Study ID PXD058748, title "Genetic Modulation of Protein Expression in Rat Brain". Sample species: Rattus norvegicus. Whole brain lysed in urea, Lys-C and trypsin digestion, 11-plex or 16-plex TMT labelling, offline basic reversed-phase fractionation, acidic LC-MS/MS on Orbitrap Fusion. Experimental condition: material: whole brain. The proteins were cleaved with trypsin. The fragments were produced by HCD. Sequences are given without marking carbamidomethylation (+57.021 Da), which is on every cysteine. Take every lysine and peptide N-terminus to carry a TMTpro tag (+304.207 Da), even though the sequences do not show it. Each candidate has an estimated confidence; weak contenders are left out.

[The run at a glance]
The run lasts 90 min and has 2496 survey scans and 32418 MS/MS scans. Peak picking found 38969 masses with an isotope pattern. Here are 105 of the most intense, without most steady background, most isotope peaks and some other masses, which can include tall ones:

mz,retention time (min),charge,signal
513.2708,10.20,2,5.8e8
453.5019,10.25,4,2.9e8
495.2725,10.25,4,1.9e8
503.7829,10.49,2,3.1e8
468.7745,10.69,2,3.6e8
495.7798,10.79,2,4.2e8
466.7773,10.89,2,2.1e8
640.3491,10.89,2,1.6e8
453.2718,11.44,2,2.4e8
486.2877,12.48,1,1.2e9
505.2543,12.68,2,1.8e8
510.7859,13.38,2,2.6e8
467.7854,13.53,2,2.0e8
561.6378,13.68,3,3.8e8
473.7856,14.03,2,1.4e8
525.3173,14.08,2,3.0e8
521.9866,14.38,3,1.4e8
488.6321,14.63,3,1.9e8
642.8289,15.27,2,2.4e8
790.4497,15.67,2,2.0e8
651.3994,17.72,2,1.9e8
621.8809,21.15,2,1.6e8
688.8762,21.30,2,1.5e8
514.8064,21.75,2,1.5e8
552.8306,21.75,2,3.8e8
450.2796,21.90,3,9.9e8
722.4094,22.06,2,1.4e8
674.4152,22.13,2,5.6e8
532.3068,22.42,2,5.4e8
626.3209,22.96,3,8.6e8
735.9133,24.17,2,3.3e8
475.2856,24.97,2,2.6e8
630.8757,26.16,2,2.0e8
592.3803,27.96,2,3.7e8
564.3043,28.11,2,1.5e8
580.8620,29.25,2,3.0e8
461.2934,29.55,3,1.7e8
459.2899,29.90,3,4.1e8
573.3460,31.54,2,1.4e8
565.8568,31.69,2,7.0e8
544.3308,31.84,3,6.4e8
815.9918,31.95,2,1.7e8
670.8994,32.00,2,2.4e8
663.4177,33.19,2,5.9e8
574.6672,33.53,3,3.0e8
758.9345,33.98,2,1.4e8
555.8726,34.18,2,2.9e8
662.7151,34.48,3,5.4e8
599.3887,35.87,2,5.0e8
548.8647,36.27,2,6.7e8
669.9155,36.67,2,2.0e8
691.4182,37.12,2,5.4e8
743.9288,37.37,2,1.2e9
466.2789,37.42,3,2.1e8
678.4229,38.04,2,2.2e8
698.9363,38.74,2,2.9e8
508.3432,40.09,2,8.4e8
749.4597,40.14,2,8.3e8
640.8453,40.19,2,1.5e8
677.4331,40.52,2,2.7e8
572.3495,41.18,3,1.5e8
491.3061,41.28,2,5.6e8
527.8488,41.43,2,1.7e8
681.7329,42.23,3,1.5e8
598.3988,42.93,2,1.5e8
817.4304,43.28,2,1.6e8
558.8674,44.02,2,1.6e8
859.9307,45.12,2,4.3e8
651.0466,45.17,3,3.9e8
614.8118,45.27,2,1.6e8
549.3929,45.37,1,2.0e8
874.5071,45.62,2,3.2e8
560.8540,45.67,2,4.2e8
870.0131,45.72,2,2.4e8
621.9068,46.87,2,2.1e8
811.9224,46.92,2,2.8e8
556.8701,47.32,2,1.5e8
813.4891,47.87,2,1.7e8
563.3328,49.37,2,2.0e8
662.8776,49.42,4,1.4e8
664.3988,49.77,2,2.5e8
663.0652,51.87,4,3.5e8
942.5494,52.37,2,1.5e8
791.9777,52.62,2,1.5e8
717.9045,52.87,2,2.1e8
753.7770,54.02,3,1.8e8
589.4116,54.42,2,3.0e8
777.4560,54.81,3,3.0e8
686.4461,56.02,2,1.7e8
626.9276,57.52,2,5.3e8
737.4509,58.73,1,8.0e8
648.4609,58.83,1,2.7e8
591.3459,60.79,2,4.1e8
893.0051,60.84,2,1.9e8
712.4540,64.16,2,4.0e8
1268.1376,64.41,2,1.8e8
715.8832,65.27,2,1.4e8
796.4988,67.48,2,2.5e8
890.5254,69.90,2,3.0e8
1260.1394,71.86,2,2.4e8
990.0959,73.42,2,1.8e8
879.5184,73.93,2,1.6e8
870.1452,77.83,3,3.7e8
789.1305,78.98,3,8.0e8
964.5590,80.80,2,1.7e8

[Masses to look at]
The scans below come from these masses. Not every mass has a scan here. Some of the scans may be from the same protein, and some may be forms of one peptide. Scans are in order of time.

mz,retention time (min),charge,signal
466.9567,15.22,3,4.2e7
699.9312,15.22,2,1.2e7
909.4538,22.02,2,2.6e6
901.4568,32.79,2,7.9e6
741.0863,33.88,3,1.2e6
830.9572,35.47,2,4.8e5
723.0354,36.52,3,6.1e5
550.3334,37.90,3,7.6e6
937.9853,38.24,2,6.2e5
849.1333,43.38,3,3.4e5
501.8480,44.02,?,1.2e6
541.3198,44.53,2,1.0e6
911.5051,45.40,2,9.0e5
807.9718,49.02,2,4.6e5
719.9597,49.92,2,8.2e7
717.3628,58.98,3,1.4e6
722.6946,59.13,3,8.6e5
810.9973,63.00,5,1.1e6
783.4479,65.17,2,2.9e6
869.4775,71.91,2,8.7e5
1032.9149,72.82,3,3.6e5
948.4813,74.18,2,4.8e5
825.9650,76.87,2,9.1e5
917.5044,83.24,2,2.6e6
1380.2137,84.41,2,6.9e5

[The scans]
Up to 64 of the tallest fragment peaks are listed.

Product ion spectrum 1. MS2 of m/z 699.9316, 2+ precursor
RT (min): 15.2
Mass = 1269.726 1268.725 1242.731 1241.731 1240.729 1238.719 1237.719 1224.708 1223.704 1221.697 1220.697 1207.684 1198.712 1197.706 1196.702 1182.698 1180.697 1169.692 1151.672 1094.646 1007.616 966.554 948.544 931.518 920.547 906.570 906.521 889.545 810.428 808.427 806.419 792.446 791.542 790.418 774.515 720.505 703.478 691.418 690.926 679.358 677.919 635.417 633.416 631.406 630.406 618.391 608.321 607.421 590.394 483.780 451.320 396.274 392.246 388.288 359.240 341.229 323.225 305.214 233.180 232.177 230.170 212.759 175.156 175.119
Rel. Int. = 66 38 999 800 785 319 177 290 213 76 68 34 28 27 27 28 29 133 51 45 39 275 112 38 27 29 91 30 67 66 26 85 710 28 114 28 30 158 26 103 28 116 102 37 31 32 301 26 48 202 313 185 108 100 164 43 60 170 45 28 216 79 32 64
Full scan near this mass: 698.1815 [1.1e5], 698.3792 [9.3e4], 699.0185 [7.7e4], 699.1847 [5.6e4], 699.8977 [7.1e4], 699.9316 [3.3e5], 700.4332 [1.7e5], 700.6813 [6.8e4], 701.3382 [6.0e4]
Putative peptide: STDALRK - very high, 99%
Matched peaks: 305.214 = tag ion; 341.229 = internal ALR; 392.246 = b1; 396.274 = y4++; 451.320 = y1; 590.394 = y2-NH3; 607.421 = y2; 608.321 = b3; 679.358 = b4; 690.926 = precursor-H2O++; 691.418 = precursor-NH3++; 703.478 = y3-NH3; 720.505 = y3; 774.515 = y4-NH3; 791.542 = y4; 792.446 = b5; 889.545 = y5-NH3; 906.570 = y5; 920.547 = a6; 931.518 = b6-NH3; 948.544 = b6; 1007.616 = y6

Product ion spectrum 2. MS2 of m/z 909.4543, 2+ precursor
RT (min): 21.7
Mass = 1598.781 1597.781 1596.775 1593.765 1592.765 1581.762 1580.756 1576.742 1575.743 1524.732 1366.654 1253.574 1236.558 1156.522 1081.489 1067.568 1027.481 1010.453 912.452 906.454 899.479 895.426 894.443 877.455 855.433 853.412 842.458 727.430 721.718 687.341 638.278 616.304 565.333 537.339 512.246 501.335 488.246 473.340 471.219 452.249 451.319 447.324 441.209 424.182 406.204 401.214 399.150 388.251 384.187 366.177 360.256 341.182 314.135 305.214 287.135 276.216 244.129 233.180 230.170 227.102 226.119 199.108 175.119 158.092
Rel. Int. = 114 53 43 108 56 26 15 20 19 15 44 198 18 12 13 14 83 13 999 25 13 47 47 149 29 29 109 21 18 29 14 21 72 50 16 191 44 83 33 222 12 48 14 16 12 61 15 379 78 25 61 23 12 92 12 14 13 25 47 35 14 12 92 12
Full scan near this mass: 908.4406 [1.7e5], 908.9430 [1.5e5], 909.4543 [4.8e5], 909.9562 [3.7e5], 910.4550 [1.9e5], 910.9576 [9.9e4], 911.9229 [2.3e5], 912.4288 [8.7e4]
Putative peptide: M[+15.9949]IPEDGPAAQSPER - very high, 99%
Matched peaks: 158.092 = y1-NH3; 175.119 = y1; 199.108 = internal PE-CO; 226.119 = internal GPA; 227.102 = internal PE; 287.135 = y2-NH3; 305.214 = tag ion; 314.135 = internal SPE; 384.187 = y3-NH3; 399.150 = internal PEDG; 401.214 = y3; 452.249 = b1; 471.219 = y4-NH3; 488.246 = y4; 501.335 = b2-CH4SO; 537.339 = a2; 565.333 = b2; 616.304 = y5; 687.341 = y6; 727.430 = b4-CH4SO; 842.458 = b5-CH4SO; 855.433 = y8; 877.455 = precursor-CH4SO++; 894.443 = y9-H2O; 895.426 = y9-NH3; 899.479 = b6-CH4SO; 906.454 = b5; 912.452 = y9; 1010.453 = y10-NH3; 1027.481 = y10; 1067.568 = b8-CH4SO; 1156.522 = y11; 1236.558 = y12-NH3; 1253.574 = y12; 1366.654 = y13

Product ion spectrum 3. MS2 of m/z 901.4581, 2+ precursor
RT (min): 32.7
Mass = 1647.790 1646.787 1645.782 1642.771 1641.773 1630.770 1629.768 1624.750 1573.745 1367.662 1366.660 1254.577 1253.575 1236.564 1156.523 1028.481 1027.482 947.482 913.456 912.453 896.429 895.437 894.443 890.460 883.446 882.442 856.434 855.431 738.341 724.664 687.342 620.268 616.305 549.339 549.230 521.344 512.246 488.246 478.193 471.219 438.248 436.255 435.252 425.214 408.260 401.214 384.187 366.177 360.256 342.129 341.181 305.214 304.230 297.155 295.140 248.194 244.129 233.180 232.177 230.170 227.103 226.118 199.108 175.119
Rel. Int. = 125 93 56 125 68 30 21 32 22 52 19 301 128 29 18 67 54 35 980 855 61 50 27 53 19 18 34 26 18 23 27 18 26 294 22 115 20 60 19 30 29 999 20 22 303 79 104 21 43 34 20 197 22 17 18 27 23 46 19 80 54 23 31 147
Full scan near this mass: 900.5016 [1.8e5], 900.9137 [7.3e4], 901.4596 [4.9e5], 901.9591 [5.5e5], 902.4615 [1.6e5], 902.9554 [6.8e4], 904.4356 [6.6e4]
Against scan 2, the neutral mass is about 15.99 Da lighter. Shared peaks include that scan's y5, y6, y8, y9, y10, y11, y12 and y13. Moved by the same mass: that scan's b1 to 436.255, b2 to 549.339, b5 to 890.460.
Putative peptide: MIPEDGPAAQSPER - very high, 99%
Matched peaks: 175.119 = y1; 199.108 = internal PE-CO; 226.118 = internal GPA; 227.103 = internal PE; 297.155 = internal GPAA; 305.214 = tag ion; 342.129 = internal PED; 384.187 = y3-NH3; 401.214 = y3; 408.260 = a1; 436.255 = b1; 471.219 = y4-NH3; 488.246 = y4; 521.344 = a2; 549.339 = b2; 616.305 = y5; 687.342 = y6; 855.431 = y8; 890.460 = b5; 894.443 = y9-H2O; 912.453 = y9; 913.456 = y9 iso1; 947.482 = b6; 1027.482 = y10; 1028.481 = y10 iso1; 1156.523 = y11; 1253.575 = y12; 1366.660 = y13

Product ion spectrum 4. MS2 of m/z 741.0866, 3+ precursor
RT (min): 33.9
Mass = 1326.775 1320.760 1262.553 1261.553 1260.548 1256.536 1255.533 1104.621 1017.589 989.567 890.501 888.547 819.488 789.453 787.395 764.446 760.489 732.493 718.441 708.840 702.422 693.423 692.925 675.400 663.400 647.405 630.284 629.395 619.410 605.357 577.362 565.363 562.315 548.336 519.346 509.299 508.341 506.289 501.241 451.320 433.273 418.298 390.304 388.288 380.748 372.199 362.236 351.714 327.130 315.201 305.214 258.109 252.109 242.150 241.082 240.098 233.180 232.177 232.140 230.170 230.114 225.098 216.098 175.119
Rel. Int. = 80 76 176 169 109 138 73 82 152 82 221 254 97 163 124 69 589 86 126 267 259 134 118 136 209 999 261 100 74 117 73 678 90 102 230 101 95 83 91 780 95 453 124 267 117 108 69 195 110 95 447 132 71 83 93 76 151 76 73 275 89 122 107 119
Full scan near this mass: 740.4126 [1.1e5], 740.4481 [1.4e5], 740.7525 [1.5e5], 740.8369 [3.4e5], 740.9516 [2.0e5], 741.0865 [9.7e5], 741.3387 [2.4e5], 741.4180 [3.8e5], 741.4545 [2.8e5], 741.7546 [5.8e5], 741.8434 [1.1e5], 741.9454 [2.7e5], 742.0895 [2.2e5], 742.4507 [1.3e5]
Putative peptide: LTQIQESQVTSHNK - very high, 99%
Matched peaks: 216.098 = internal SQ; 225.098 = internal SH; 230.114 = internal TQ; 240.098 = internal QE-H2O; 242.150 = internal QI; 252.109 = internal HN; 258.109 = internal QE; 305.214 = tag ion; 351.714 = y3++; 390.304 = a1; 418.298 = b1; 451.320 = y1; 519.346 = b2; 548.336 = y2-NH3; 565.363 = y2; 619.410 = a3; 629.395 = b3-H2O; 647.405 = b3; 702.422 = y3; 732.493 = a4; 760.489 = b4; 789.453 = y4; 888.547 = b5; 890.501 = y5; 989.567 = y6; 1017.589 = b6; 1104.621 = b7

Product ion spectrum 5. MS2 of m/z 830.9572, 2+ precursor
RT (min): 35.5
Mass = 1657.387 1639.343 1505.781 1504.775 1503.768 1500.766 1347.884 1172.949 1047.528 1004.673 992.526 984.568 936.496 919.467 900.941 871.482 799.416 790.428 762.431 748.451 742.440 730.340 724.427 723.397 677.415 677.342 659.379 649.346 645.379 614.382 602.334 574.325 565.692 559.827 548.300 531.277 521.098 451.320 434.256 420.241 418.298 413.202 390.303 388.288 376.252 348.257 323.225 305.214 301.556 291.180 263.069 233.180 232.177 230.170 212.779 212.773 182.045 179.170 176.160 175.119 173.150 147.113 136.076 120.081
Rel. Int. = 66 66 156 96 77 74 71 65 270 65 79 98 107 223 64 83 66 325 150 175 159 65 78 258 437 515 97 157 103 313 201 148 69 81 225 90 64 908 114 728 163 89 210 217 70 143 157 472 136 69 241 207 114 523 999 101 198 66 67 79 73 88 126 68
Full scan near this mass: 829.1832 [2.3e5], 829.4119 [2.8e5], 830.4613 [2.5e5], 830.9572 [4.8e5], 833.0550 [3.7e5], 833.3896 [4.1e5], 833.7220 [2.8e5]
Putative peptide: DQELEQYK - very high, 99%
Matched peaks: 136.076 = Y immonium; 305.214 = tag ion; 420.241 = b1; 451.320 = y1; 531.277 = b2-NH3; 548.300 = b2; 614.382 = y2; 649.346 = a3; 677.342 = b3; 724.427 = y3-H2O; 742.440 = y3; 762.431 = a4; 790.428 = b4; 871.482 = y4; 919.467 = b5; 984.568 = y5; 1047.528 = b6

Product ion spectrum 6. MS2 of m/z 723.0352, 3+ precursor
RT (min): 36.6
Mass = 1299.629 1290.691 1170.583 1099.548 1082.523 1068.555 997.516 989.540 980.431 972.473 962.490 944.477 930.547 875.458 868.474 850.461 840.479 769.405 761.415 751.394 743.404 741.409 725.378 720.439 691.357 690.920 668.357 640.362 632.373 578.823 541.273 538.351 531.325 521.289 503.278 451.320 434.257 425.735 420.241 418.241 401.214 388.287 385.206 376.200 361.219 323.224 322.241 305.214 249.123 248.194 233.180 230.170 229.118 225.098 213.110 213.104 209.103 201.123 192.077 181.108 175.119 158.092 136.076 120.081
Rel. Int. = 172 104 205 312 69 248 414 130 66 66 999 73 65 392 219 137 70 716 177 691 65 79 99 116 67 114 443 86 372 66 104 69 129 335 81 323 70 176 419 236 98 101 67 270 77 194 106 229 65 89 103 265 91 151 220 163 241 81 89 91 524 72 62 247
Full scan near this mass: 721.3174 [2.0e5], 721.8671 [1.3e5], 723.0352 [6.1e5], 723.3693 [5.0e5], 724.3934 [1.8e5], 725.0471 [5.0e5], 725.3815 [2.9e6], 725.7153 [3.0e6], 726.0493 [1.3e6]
Putative peptide: DTFTVEAHSNETIGSVR - very high, 99%
Matched peaks: 120.081 = F immonium; 158.092 = y1-NH3; 175.119 = y1; 181.108 = internal AH-CO; 201.123 = internal TV; 209.103 = internal AH; 225.098 = internal HS; 229.118 = internal VE; 249.123 = internal TF; 305.214 = tag ion; 361.219 = y3; 401.214 = y4-NH3; 418.241 = y4; 420.241 = b1; 503.278 = b2-H2O; 521.289 = b2; 531.325 = y5; 541.273 = y10-H2O++; 632.373 = y6; 640.362 = a3; 668.357 = b3; 741.409 = a4; 743.404 = y7-H2O; 751.394 = b4-H2O; 761.415 = y7; 769.405 = b4; 840.479 = a5; 850.461 = b5-H2O; 868.474 = b5; 875.458 = y8; 944.477 = y9-H2O; 962.490 = y9; 997.516 = b6; 1068.555 = b7; 1082.523 = y10-NH3; 1099.548 = y10; 1170.583 = y11; 1299.629 = y12

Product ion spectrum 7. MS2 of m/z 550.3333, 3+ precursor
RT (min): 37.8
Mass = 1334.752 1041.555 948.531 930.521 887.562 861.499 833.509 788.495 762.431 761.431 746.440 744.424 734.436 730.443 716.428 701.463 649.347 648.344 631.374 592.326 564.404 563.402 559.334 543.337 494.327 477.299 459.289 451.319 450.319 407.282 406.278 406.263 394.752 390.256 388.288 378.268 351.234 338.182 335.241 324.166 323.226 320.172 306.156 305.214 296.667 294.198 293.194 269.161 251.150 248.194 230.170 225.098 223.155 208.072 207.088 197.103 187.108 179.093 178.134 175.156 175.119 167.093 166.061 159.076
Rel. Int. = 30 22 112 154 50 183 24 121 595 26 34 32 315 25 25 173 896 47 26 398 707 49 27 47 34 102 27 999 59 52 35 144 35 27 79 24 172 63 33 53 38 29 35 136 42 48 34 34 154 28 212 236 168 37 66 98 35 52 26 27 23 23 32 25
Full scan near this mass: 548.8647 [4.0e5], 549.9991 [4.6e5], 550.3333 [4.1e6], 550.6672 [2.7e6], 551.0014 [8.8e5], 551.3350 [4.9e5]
Putative peptide: TADGIVSHLK - very high, 99%
Matched peaks: 187.108 = internal VS; 197.103 = internal SH-CO; 207.088 = internal SH-H2O; 223.155 = internal HL-CO; 225.098 = internal SH; 251.150 = internal HL; 305.214 = tag ion; 306.156 = internal VSH-H2O; 320.172 = internal SHL-H2O; 324.166 = internal VSH; 338.182 = internal SHL; 351.234 = y3++; 378.268 = a1; 394.752 = y4++; 406.263 = b1; 451.319 = y1; 459.289 = b2-H2O; 477.299 = b2; 564.404 = y2; 592.326 = b3; 649.347 = b4; 701.463 = y3; 734.436 = a5; 744.424 = b5-H2O; 762.431 = b5; 788.495 = y4; 833.509 = a6; 861.499 = b6; 887.562 = y5; 930.521 = b7-H2O; 948.531 = b7

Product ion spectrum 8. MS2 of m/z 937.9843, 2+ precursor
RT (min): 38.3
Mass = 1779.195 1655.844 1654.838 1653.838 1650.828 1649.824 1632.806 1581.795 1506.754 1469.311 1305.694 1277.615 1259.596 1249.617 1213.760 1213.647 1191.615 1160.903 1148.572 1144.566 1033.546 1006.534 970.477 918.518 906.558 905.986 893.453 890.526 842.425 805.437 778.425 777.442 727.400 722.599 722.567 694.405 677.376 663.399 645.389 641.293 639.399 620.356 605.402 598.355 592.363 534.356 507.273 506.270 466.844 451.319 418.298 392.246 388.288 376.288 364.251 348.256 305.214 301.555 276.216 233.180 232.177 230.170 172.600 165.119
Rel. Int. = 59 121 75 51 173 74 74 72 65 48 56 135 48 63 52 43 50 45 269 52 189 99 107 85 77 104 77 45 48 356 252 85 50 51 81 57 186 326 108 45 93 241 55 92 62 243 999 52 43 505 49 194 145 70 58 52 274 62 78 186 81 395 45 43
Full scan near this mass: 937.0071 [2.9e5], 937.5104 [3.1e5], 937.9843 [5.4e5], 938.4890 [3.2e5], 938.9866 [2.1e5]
Putative peptide: SDLGQLDDEM[+15.9949]K - very high, 99%
Matched peaks: 305.214 = tag ion; 364.251 = a1; 392.246 = b1; 451.319 = y1; 507.273 = b2; 534.356 = y2-CH4SO; 592.363 = a3; 598.355 = y2; 620.356 = b3; 663.399 = y3-CH4SO; 677.376 = b4; 727.400 = y3; 777.442 = a5; 778.425 = y4-CH4SO; 805.437 = b5; 842.425 = y4; 890.526 = a6; 893.453 = y5-CH4SO; 905.986 = precursor-CH4SO++; 918.518 = b6; 1006.534 = y6-CH4SO; 1033.546 = b7; 1148.572 = b8; 1191.615 = y8-CH4SO; 1249.617 = a9; 1259.596 = b9-H2O; 1277.615 = b9

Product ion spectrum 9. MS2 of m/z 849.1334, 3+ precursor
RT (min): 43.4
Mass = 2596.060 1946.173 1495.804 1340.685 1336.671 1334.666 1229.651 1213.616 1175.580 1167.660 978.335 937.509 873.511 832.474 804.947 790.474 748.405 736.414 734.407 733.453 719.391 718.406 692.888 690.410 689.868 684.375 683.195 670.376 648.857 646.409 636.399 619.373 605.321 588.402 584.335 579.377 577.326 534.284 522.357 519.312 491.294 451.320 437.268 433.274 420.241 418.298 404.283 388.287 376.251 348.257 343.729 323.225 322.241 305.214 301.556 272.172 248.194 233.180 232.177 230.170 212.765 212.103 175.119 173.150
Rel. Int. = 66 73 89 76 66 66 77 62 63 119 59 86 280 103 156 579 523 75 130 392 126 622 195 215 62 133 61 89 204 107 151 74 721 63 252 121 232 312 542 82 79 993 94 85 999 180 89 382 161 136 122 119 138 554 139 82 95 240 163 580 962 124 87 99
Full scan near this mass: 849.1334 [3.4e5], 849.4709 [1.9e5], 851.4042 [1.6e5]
Putative peptide: DKWEEAQLM[+15.9949]GPNAK - very high, 99%
Matched peaks: 305.214 = tag ion; 420.241 = b1; 451.320 = y1; 522.357 = y2; 584.335 = b4++; 619.373 = y3-NH3; 636.399 = y3; 648.857 = b5++; 684.375 = b6++; 689.868 = y10++; 733.453 = y4; 748.405 = b7++; 790.474 = y5; 804.947 = b8++; 873.511 = y6-CH4SO; 937.509 = y6; 1167.660 = b4; 1495.804 = b7

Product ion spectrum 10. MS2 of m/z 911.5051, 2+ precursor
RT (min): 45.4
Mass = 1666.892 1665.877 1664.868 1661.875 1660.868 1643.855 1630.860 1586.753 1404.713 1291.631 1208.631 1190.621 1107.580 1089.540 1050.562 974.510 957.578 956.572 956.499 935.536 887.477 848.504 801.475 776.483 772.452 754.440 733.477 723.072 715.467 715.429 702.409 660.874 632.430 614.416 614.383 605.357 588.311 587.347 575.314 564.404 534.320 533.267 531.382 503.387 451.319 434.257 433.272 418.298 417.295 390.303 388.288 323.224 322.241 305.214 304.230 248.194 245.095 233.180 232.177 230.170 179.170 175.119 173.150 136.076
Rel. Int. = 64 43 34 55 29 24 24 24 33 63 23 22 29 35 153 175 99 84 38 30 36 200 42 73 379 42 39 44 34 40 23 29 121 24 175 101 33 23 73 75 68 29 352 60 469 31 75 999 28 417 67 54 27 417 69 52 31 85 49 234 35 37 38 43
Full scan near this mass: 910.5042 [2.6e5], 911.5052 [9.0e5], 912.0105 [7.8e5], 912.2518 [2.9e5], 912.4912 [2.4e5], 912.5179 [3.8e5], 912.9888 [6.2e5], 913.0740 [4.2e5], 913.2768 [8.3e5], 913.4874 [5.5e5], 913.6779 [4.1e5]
Putative peptide: LITTDSDGTYK - very high, 99%
Matched peaks: 136.076 = Y immonium; 305.214 = tag ion; 390.303 = a1; 418.298 = b1; 451.319 = y1; 503.387 = a2; 531.382 = b2; 614.383 = y2; 614.416 = b3-H2O; 632.430 = b3; 715.429 = y3; 715.467 = b4-H2O; 733.477 = b4; 754.440 = y4-H2O; 772.452 = y4; 848.504 = b5; 887.477 = y5; 935.536 = b6; 956.499 = y6-H2O; 974.510 = y6; 1050.562 = b7; 1089.540 = y7; 1107.580 = b8; 1190.621 = b9-H2O; 1208.631 = b9; 1291.631 = y9; 1404.713 = y10

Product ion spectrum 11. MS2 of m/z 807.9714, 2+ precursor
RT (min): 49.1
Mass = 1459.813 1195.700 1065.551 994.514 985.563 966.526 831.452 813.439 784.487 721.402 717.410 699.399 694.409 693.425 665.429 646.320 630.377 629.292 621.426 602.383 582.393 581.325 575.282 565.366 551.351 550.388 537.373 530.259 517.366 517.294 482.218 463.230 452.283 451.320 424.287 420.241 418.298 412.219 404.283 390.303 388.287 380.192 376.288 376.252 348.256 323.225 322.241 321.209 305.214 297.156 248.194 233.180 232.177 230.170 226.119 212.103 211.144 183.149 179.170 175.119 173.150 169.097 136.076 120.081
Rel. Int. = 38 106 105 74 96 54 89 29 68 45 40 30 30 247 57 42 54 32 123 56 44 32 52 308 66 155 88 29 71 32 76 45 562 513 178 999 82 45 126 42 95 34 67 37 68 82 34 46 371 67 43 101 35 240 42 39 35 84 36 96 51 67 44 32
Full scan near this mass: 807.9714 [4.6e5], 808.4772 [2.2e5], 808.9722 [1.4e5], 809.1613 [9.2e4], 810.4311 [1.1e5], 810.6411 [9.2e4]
Putative peptide: DPLSNYAVK - very high, 99%
Matched peaks: 136.076 = Y immonium; 305.214 = tag ion; 412.219 = internal PLSN; 420.241 = b1; 451.320 = y1; 517.294 = b2; 550.388 = y2; 575.282 = internal PLSNY; 602.383 = a3; 621.426 = y3; 630.377 = b3; 646.320 = internal PLSNYA; 699.399 = b4-H2O; 717.410 = b4; 784.487 = y4; 813.439 = b5-H2O; 831.452 = b5; 966.526 = a6; 985.563 = y6; 994.514 = b6; 1065.551 = b7; 1195.700 = y8

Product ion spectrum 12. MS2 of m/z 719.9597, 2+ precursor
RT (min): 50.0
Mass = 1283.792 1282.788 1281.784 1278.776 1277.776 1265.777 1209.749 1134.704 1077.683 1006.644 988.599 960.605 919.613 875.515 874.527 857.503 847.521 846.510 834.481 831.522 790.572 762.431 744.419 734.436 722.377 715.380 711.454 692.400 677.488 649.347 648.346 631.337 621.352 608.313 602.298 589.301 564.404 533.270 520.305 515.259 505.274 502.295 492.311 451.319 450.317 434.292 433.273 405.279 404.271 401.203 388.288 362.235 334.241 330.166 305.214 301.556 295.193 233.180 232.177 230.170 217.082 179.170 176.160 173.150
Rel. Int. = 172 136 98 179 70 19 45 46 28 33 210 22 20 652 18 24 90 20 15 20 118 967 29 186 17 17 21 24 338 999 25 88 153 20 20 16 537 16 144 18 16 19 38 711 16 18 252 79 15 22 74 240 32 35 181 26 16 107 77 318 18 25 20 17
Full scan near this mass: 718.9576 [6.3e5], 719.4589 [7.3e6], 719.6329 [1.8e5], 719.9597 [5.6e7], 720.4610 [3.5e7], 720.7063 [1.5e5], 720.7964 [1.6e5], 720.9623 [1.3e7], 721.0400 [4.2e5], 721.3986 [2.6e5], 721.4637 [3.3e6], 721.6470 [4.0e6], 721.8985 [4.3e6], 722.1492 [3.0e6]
Putative peptide: GASEILLK - low, 50%; or GASEIILK - low, 50%
The I/L forms fit the peaks equally well.
Matched peaks (first sequence): 217.082 = internal SE; 305.214 = tag ion; 330.166 = internal SEI; 334.241 = a1; 362.235 = b1; 401.203 = internal ASEI; 405.279 = a2; 433.273 = b2; 434.292 = y1-NH3; 451.319 = y1; 492.311 = a3; 502.295 = b3-H2O; 520.305 = b3; 564.404 = y2; 621.352 = a4; 631.337 = b4-H2O; 649.347 = b4; 677.488 = y3; 734.436 = a5; 744.419 = b5-H2O; 762.431 = b5; 790.572 = y4; 847.521 = a6; 857.503 = b6-H2O; 875.515 = b6; 919.613 = y5; 960.605 = a7; 988.599 = b7; 1006.644 = y6; 1077.683 = y7

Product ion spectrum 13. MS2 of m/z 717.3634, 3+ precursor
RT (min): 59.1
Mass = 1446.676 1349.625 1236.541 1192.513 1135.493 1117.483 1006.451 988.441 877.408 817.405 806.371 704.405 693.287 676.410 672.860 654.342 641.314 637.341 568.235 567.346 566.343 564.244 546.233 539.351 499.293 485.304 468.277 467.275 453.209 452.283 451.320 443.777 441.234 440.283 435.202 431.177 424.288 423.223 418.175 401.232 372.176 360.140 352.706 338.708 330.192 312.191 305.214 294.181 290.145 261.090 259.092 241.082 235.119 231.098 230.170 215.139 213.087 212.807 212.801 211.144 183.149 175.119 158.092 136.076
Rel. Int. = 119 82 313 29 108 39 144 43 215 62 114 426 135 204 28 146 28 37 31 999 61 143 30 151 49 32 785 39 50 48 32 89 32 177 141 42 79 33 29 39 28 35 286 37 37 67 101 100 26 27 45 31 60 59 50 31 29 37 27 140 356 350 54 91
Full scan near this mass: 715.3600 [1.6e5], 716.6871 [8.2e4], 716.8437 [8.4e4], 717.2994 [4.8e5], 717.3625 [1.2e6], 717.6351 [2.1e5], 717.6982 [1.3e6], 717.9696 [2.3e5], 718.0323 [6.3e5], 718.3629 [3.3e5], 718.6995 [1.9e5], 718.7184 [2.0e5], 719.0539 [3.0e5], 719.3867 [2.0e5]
Putative peptide: YVHPLTEEAIEEMER - very high, 99%
Matched peaks: 136.076 = Y immonium; 158.092 = y1-NH3; 175.119 = y1; 183.149 = internal PL-CO; 211.144 = internal PL; 213.087 = internal TE-H2O; 215.139 = internal LT; 231.098 = internal TE; 235.119 = internal HP; 241.082 = internal EE-H2O; 259.092 = internal EE; 261.090 = internal EM; 294.181 = internal PLT-H2O; 305.214 = tag ion; 312.191 = internal PLT; 352.706 = b3++; 360.140 = internal TEE; 372.176 = internal IEE; 401.232 = b4++; 418.175 = y3-NH3; 431.177 = internal TEEA; 435.202 = y3; 440.283 = a1; 441.234 = internal PLTE; 468.277 = b1; 499.293 = b6-H2O++; 539.351 = a2; 546.233 = y4-H2O; 564.244 = y4; 567.346 = b2; 637.341 = b8++; 641.314 = internal PLTEEA; 672.860 = b9++; 676.410 = a3; 693.287 = y5; 704.405 = b3; 806.371 = y6; 877.408 = y7; 988.441 = y8-H2O; 1006.451 = y8; 1117.483 = y9-H2O; 1135.493 = y9; 1236.541 = y10; 1349.625 = y11; 1446.676 = y12

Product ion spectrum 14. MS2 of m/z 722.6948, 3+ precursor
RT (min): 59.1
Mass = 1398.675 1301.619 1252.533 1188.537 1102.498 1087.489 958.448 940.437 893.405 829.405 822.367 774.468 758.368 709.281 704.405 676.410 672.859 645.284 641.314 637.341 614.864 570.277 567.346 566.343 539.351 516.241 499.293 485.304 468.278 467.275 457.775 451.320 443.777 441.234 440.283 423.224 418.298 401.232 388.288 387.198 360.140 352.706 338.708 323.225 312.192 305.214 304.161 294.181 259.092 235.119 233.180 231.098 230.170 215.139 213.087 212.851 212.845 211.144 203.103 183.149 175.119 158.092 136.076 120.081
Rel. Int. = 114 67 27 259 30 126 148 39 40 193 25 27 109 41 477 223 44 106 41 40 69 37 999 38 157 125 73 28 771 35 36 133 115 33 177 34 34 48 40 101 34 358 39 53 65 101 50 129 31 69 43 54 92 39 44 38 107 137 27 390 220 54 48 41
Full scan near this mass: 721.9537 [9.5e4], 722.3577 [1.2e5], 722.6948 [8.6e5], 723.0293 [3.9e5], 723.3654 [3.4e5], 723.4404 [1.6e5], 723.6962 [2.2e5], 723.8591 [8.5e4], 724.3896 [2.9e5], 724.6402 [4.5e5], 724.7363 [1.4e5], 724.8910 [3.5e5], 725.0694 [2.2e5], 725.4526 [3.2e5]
Compared with scan 13, the neutral mass is about 15.99 Da heavier. Shared peaks include scan 13's b1, b2, b3, b3++, b4++, b8++, b9++ and y1. Shifted by that mass: that scan's y5 to 709.281, y6 to 822.367, y7 to 893.405, y10 to 1252.533.
Putative peptide: YVHPLTEEAIEEM[+15.9949]ER - very high, 99%
Matched peaks: 136.076 = Y immonium; 158.092 = y1-NH3; 175.119 = y1; 183.149 = internal PL-CO; 203.103 = internal TE-CO; 211.144 = internal PL; 213.087 = internal TE-H2O; 215.139 = internal LT; 231.098 = internal TE; 235.119 = internal HP; 259.092 = internal EE; 294.181 = internal PLT-H2O; 304.161 = y2; 305.214 = tag ion; 312.192 = internal PLT; 352.706 = b3++; 360.140 = internal TEE; 387.198 = y3-CH4SO; 401.232 = b4++; 440.283 = a1; 441.234 = internal PLTE; 457.775 = b5++; 468.278 = b1; 499.293 = b6-H2O++; 516.241 = y4-CH4SO; 539.351 = a2; 567.346 = b2; 570.277 = internal PLTEE; 637.341 = b8++; 641.314 = internal PLTEEA; 645.284 = y5-CH4SO; 672.859 = b9++; 676.410 = a3; 704.405 = b3; 709.281 = y5; 758.368 = y6-CH4SO; 822.367 = y6; 829.405 = y7-CH4SO; 893.405 = y7; 958.448 = y8-CH4SO; 1087.489 = y9-CH4SO; 1188.537 = y10-CH4SO; 1252.533 = y10; 1301.619 = y11-CH4SO; 1398.675 = y12-CH4SO

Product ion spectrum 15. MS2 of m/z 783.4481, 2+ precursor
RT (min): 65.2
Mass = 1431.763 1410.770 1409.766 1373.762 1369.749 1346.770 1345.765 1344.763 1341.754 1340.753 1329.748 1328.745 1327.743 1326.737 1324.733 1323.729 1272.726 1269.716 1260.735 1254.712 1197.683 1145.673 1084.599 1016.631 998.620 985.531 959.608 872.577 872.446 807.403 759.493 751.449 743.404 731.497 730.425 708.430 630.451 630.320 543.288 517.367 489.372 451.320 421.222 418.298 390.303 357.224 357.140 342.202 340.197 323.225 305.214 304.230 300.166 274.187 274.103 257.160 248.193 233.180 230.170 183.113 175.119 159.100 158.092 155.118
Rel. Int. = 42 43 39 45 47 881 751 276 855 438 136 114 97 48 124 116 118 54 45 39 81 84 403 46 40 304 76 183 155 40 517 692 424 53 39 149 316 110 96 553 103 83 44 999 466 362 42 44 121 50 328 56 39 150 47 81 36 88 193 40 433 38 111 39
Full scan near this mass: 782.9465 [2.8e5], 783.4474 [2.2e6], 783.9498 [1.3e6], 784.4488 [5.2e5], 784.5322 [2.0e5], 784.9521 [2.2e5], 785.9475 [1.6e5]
Putative peptide: LVLELSGEM[+15.9949]VR - very high, 99%
Matched peaks: 158.092 = y1-NH3; 175.119 = y1; 257.160 = y2-NH3; 274.103 = internal SGE; 274.187 = y2; 305.214 = tag ion; 342.202 = internal VLE; 357.224 = y3-CH4SO; 390.303 = a1; 418.298 = b1; 421.222 = y3; 489.372 = a2; 517.367 = b2; 543.288 = y5-CH4SO; 630.320 = y6-CH4SO; 630.451 = b3; 731.497 = a4; 743.404 = y7-CH4SO; 751.449 = precursor-CH4SO++; 759.493 = b4; 807.403 = y7; 872.446 = y8-CH4SO; 872.577 = b5; 959.608 = b6; 985.531 = y9-CH4SO; 998.620 = b7-H2O; 1016.631 = b7; 1084.599 = y10-CH4SO; 1145.673 = b8; 1373.762 = b10-H2O

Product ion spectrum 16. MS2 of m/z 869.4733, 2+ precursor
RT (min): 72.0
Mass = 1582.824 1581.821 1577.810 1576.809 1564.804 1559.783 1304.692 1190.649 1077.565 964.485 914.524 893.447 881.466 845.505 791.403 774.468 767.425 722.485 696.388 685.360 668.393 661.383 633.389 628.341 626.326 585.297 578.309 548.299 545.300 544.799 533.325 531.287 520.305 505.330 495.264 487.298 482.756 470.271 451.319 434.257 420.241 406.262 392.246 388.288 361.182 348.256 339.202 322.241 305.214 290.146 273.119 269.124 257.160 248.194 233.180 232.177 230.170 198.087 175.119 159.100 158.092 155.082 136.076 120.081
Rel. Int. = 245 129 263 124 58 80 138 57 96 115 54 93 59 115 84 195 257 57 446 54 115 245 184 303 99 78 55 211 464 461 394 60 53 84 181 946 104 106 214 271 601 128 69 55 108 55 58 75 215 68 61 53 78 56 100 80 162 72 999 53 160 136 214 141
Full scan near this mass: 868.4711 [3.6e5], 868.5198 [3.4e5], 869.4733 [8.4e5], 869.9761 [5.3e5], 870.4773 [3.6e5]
Putative peptide: ENLLASFGDNVVR - very high, 99%
Matched peaks: 120.081 = F immonium; 158.092 = y1-NH3; 175.119 = y1; 257.160 = y2-NH3; 305.214 = tag ion; 406.262 = a1; 434.257 = b1; 470.271 = y4-NH3; 487.298 = y4; 520.305 = a2; 548.299 = b2; 585.297 = y5-NH3; 633.389 = a3; 661.383 = b3; 774.468 = b4; 845.505 = b5; 893.447 = y8; 914.524 = b6-H2O; 964.485 = y9; 1077.565 = y10; 1190.649 = y11; 1304.692 = y12

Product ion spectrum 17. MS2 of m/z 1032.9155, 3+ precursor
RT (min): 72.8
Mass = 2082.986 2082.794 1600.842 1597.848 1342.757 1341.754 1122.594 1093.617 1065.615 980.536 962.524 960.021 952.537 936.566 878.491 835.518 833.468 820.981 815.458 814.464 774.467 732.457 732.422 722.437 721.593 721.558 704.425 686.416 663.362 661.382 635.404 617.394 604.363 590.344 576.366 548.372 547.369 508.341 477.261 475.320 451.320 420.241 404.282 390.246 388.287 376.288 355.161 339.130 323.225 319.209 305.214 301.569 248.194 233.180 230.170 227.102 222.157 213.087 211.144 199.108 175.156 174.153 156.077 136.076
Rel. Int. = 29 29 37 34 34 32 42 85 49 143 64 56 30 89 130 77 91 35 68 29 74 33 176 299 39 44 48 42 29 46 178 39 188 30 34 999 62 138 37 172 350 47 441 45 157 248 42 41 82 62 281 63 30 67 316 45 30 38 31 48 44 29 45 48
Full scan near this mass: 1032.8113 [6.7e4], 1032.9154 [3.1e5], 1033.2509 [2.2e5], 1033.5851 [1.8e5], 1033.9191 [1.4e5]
Putative peptide: VAEQTFIKDDYLETLSSPK - very high, 99%
Matched peaks: 136.076 = Y immonium; 305.214 = tag ion; 376.288 = a1; 404.282 = b1; 451.320 = y1; 475.320 = b2; 548.372 = y2; 576.366 = a3; 604.363 = b3; 617.394 = y3-H2O; 635.404 = y3; 663.362 = internal KDD; 704.425 = y4-H2O; 722.437 = y4; 732.422 = b4; 815.458 = b5-H2O; 820.981 = b9++; 833.468 = b5; 835.518 = y5; 878.491 = b10++; 936.566 = y6; 952.537 = a6; 960.021 = b11++; 962.524 = b6-H2O; 980.536 = b6; 1065.615 = y7; 1093.617 = b7; 1341.754 = y9; 1342.757 = y9 iso1

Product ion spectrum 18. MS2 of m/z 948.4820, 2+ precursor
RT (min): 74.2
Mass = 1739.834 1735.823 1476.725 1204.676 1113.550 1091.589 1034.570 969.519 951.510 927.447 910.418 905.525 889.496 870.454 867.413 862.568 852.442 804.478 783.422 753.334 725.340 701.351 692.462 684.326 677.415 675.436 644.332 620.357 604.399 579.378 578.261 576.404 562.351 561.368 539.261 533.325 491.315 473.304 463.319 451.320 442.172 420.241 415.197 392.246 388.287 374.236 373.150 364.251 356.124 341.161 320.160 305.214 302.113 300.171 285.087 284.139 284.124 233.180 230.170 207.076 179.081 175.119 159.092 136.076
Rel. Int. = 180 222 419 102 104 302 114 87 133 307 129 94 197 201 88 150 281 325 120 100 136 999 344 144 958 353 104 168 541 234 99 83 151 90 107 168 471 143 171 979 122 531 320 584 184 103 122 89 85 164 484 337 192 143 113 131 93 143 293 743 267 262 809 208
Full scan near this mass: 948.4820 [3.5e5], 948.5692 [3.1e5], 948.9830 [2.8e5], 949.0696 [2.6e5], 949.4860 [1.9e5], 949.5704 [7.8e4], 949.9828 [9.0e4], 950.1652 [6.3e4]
Putative peptide: DLSYSVPEGPWWR - very high, 99%
Matched peaks: 136.076 = Y immonium; 159.092 = W immonium; 175.119 = y1; 284.124 = internal PEG; 305.214 = tag ion; 341.161 = internal GPW; 392.246 = a1; 420.241 = b1; 533.325 = b2; 620.357 = b3; 644.332 = y4; 684.326 = y5-NH3; 701.351 = y5; 753.334 = internal PEGPWW; 783.422 = b4; 852.442 = b5-H2O; 870.454 = b5; 910.418 = y7-NH3; 927.447 = y7; 951.510 = b6-H2O; 969.519 = b6; 1113.550 = y9; 1476.725 = y12
Probable co-eluting peptide: SVLAETEGILQK (2+), giving 451.320 = y1; 491.315 = b2; 579.378 = y2; 604.399 = b3; 675.436 = b4; 692.462 = y3; 804.478 = b5; 862.568 = y5; 905.525 = b6; 1034.570 = b7; 1091.589 = b8; 1204.676 = b9

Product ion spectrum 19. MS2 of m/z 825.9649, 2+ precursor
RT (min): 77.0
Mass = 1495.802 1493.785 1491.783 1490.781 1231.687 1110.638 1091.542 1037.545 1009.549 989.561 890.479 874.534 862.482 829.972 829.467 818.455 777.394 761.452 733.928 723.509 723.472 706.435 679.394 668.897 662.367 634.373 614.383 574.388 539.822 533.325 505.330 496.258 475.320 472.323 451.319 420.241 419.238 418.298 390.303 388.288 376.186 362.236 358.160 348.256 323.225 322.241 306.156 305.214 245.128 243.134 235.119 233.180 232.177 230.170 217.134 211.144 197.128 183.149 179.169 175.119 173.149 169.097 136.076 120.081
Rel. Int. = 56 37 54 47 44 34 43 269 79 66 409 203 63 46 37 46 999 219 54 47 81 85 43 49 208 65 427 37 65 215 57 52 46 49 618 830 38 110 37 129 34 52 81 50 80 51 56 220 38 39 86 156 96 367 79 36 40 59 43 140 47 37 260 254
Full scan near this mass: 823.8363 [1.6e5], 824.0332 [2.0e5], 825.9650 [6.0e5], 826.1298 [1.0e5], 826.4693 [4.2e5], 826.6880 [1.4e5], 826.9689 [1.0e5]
Putative peptide: DLEDLFYK - very high, 99%
Matched peaks: 120.081 = F immonium; 136.076 = Y immonium; 243.134 = internal LE; 305.214 = tag ion; 358.160 = internal LED; 376.186 = internal DLF; 420.241 = b1; 451.319 = y1; 505.330 = a2; 533.325 = b2; 614.383 = y2; 634.373 = a3; 662.367 = b3; 761.452 = y3; 777.394 = b4; 862.482 = a5; 874.534 = y4; 890.479 = b5; 989.561 = y5; 1009.549 = a6; 1037.545 = b6; 1231.687 = y7

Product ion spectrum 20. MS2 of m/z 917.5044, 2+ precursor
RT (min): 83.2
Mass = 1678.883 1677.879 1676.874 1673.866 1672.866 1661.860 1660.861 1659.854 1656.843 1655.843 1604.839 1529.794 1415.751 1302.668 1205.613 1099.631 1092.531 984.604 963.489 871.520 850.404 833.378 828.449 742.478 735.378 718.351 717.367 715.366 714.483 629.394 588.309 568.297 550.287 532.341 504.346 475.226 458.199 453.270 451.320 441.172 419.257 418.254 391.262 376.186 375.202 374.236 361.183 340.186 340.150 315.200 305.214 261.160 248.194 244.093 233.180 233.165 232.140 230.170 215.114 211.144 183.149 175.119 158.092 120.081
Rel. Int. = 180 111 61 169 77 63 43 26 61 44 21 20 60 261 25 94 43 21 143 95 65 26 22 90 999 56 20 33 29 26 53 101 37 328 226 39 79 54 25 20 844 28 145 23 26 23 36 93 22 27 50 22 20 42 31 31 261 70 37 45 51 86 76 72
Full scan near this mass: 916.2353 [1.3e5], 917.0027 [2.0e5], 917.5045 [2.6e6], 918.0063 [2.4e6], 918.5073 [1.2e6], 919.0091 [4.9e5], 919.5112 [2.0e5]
Putative peptide: NLPLELDFLNEGR - very high, 99%
Matched peaks: 120.081 = F immonium; 158.092 = y1-NH3; 175.119 = y1; 183.149 = internal LP-CO; 211.144 = internal LP; 215.114 = y2-NH3; 232.140 = y2; 233.165 = internal FL-CO; 244.093 = internal NE; 261.160 = internal FL; 305.214 = tag ion; 340.186 = internal PLE; 361.183 = y3; 375.202 = internal FLN; 376.186 = internal LDF; 391.262 = a1; 419.257 = b1; 453.270 = internal LPLE; 458.199 = y4-NH3; 475.226 = y4; 504.346 = a2; 532.341 = b2; 568.297 = internal PLELD; 588.309 = y5; 629.394 = b3; 714.483 = a4; 715.366 = internal PLELDF; 717.367 = y6-H2O; 718.351 = y6-NH3; 735.378 = y6; 742.478 = b4; 833.378 = y7-NH3; 850.404 = y7; 871.520 = b5; 963.489 = y8; 984.604 = b6; 1092.531 = y9; 1099.631 = b7; 1205.613 = y10; 1302.668 = y11; 1415.751 = y12

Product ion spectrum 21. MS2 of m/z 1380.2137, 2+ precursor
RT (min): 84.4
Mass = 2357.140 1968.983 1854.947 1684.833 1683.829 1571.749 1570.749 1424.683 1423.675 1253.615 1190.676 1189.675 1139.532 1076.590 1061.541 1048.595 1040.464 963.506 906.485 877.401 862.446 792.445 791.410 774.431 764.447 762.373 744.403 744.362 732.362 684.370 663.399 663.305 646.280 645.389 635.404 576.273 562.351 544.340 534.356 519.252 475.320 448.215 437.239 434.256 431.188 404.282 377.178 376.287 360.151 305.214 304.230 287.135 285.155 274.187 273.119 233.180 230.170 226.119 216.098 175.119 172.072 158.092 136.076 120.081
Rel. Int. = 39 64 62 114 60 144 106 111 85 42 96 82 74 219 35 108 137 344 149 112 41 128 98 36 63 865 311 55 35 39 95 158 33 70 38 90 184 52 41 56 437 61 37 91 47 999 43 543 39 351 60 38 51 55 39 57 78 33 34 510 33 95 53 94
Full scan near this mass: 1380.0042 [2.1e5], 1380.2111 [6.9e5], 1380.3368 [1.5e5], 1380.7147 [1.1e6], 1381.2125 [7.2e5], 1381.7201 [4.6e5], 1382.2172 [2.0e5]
Putative peptide: VASTENGIIFGNIVYDVSGAASDR - very high, 99%
Matched peaks: 120.081 = F immonium; 136.076 = Y immonium; 158.092 = y1-NH3; 172.072 = internal NG; 175.119 = y1; 216.098 = internal SGA; 273.119 = y2-NH3; 285.155 = internal NGI; 287.135 = internal SGAA; 305.214 = tag ion; 360.151 = y3-NH3; 376.287 = a1; 377.178 = y3; 404.282 = b1; 431.188 = y4-NH3; 448.215 = y4; 475.320 = b2; 519.252 = y5; 534.356 = a3; 544.340 = b3-H2O; 562.351 = b3; 576.273 = y6; 635.404 = a4; 645.389 = b4-H2O; 646.280 = y7-NH3; 663.305 = y7; 663.399 = b4; 744.362 = y8-H2O; 762.373 = y8; 764.447 = a5; 774.431 = b5-H2O; 792.445 = b5; 877.401 = y9; 906.485 = b6; 963.506 = b7; 1040.464 = y10; 1048.595 = a8; 1076.590 = b8; 1139.532 = y11; 1189.675 = b9; 1190.676 = b9 iso1; 1423.675 = y14; 1424.683 = y14 iso1; 1570.749 = y15; 1571.749 = y15 iso1; 1683.829 = y16; 1684.833 = y16 iso1

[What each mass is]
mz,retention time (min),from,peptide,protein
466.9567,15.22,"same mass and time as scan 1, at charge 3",STDALRK,Atp2b1
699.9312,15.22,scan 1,STDALRK,Atp2b1
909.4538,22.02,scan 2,M[+15.9949]IPEDGPAAQSPER,Ogdhl
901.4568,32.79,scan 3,MIPEDGPAAQSPER,Ogdhl
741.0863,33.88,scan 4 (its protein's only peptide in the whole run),LTQIQESQVTSHNK,Rtf1 (rests on one peptide)
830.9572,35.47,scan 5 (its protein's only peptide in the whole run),DQELEQYK,Dync2li1 (rests on one peptide)
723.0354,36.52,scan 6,DTFTVEAHSNETIGSVR,Usp24
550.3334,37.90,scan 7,TADGIVSHLK,Pdia3
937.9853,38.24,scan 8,SDLGQLDDEM[+15.9949]K,Macf1
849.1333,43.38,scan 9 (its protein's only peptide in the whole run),DKWEEAQLM[+15.9949]GPNAK,Adgrb1 (rests on one peptide)
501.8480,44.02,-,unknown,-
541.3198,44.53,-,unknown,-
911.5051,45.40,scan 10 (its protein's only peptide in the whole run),LITTDSDGTYK,KIAA1549 homolog (D3Z9D0) (rests on one peptide)
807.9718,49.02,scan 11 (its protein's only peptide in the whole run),DPLSNYAVK,Peak1 (rests on one peptide)
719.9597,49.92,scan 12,GASEILLK (I or L uncertain),Atp2b1 (or a close relative)
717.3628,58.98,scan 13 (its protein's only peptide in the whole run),YVHPLTEEAIEEMER,Fech (rests on one peptide)
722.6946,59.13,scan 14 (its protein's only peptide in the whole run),YVHPLTEEAIEEM[+15.9949]ER,Fech (rests on one peptide)
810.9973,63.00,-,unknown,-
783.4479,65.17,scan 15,LVLELSGEM[+15.9949]VR,Ndufs2
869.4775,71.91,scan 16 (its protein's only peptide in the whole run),ENLLASFGDNVVR,Jmjd8 (rests on one peptide)
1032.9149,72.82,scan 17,VAEQTFIKDDYLETLSSPK,Sgip1
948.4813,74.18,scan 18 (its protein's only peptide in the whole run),DLSYSVPEGPWWR,Abcg1 (rests on one peptide)
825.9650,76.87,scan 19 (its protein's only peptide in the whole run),DLEDLFYK,Srsf9 (rests on one peptide)
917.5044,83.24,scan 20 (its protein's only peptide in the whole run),NLPLELDFLNEGR,Adck1 (rests on one peptide)
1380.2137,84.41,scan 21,VASTENGIIFGNIVYDVSGAASDR,Copb1

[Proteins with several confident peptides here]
- Scans 1 and 12: 2 peptides of Plasma membrane calcium-transporting ATPase 1 (Atp2b1, P11505). These scans cover residues 42-48 and 602-609 of its 1220 residues. 1 of the peptides could also come from a close relative.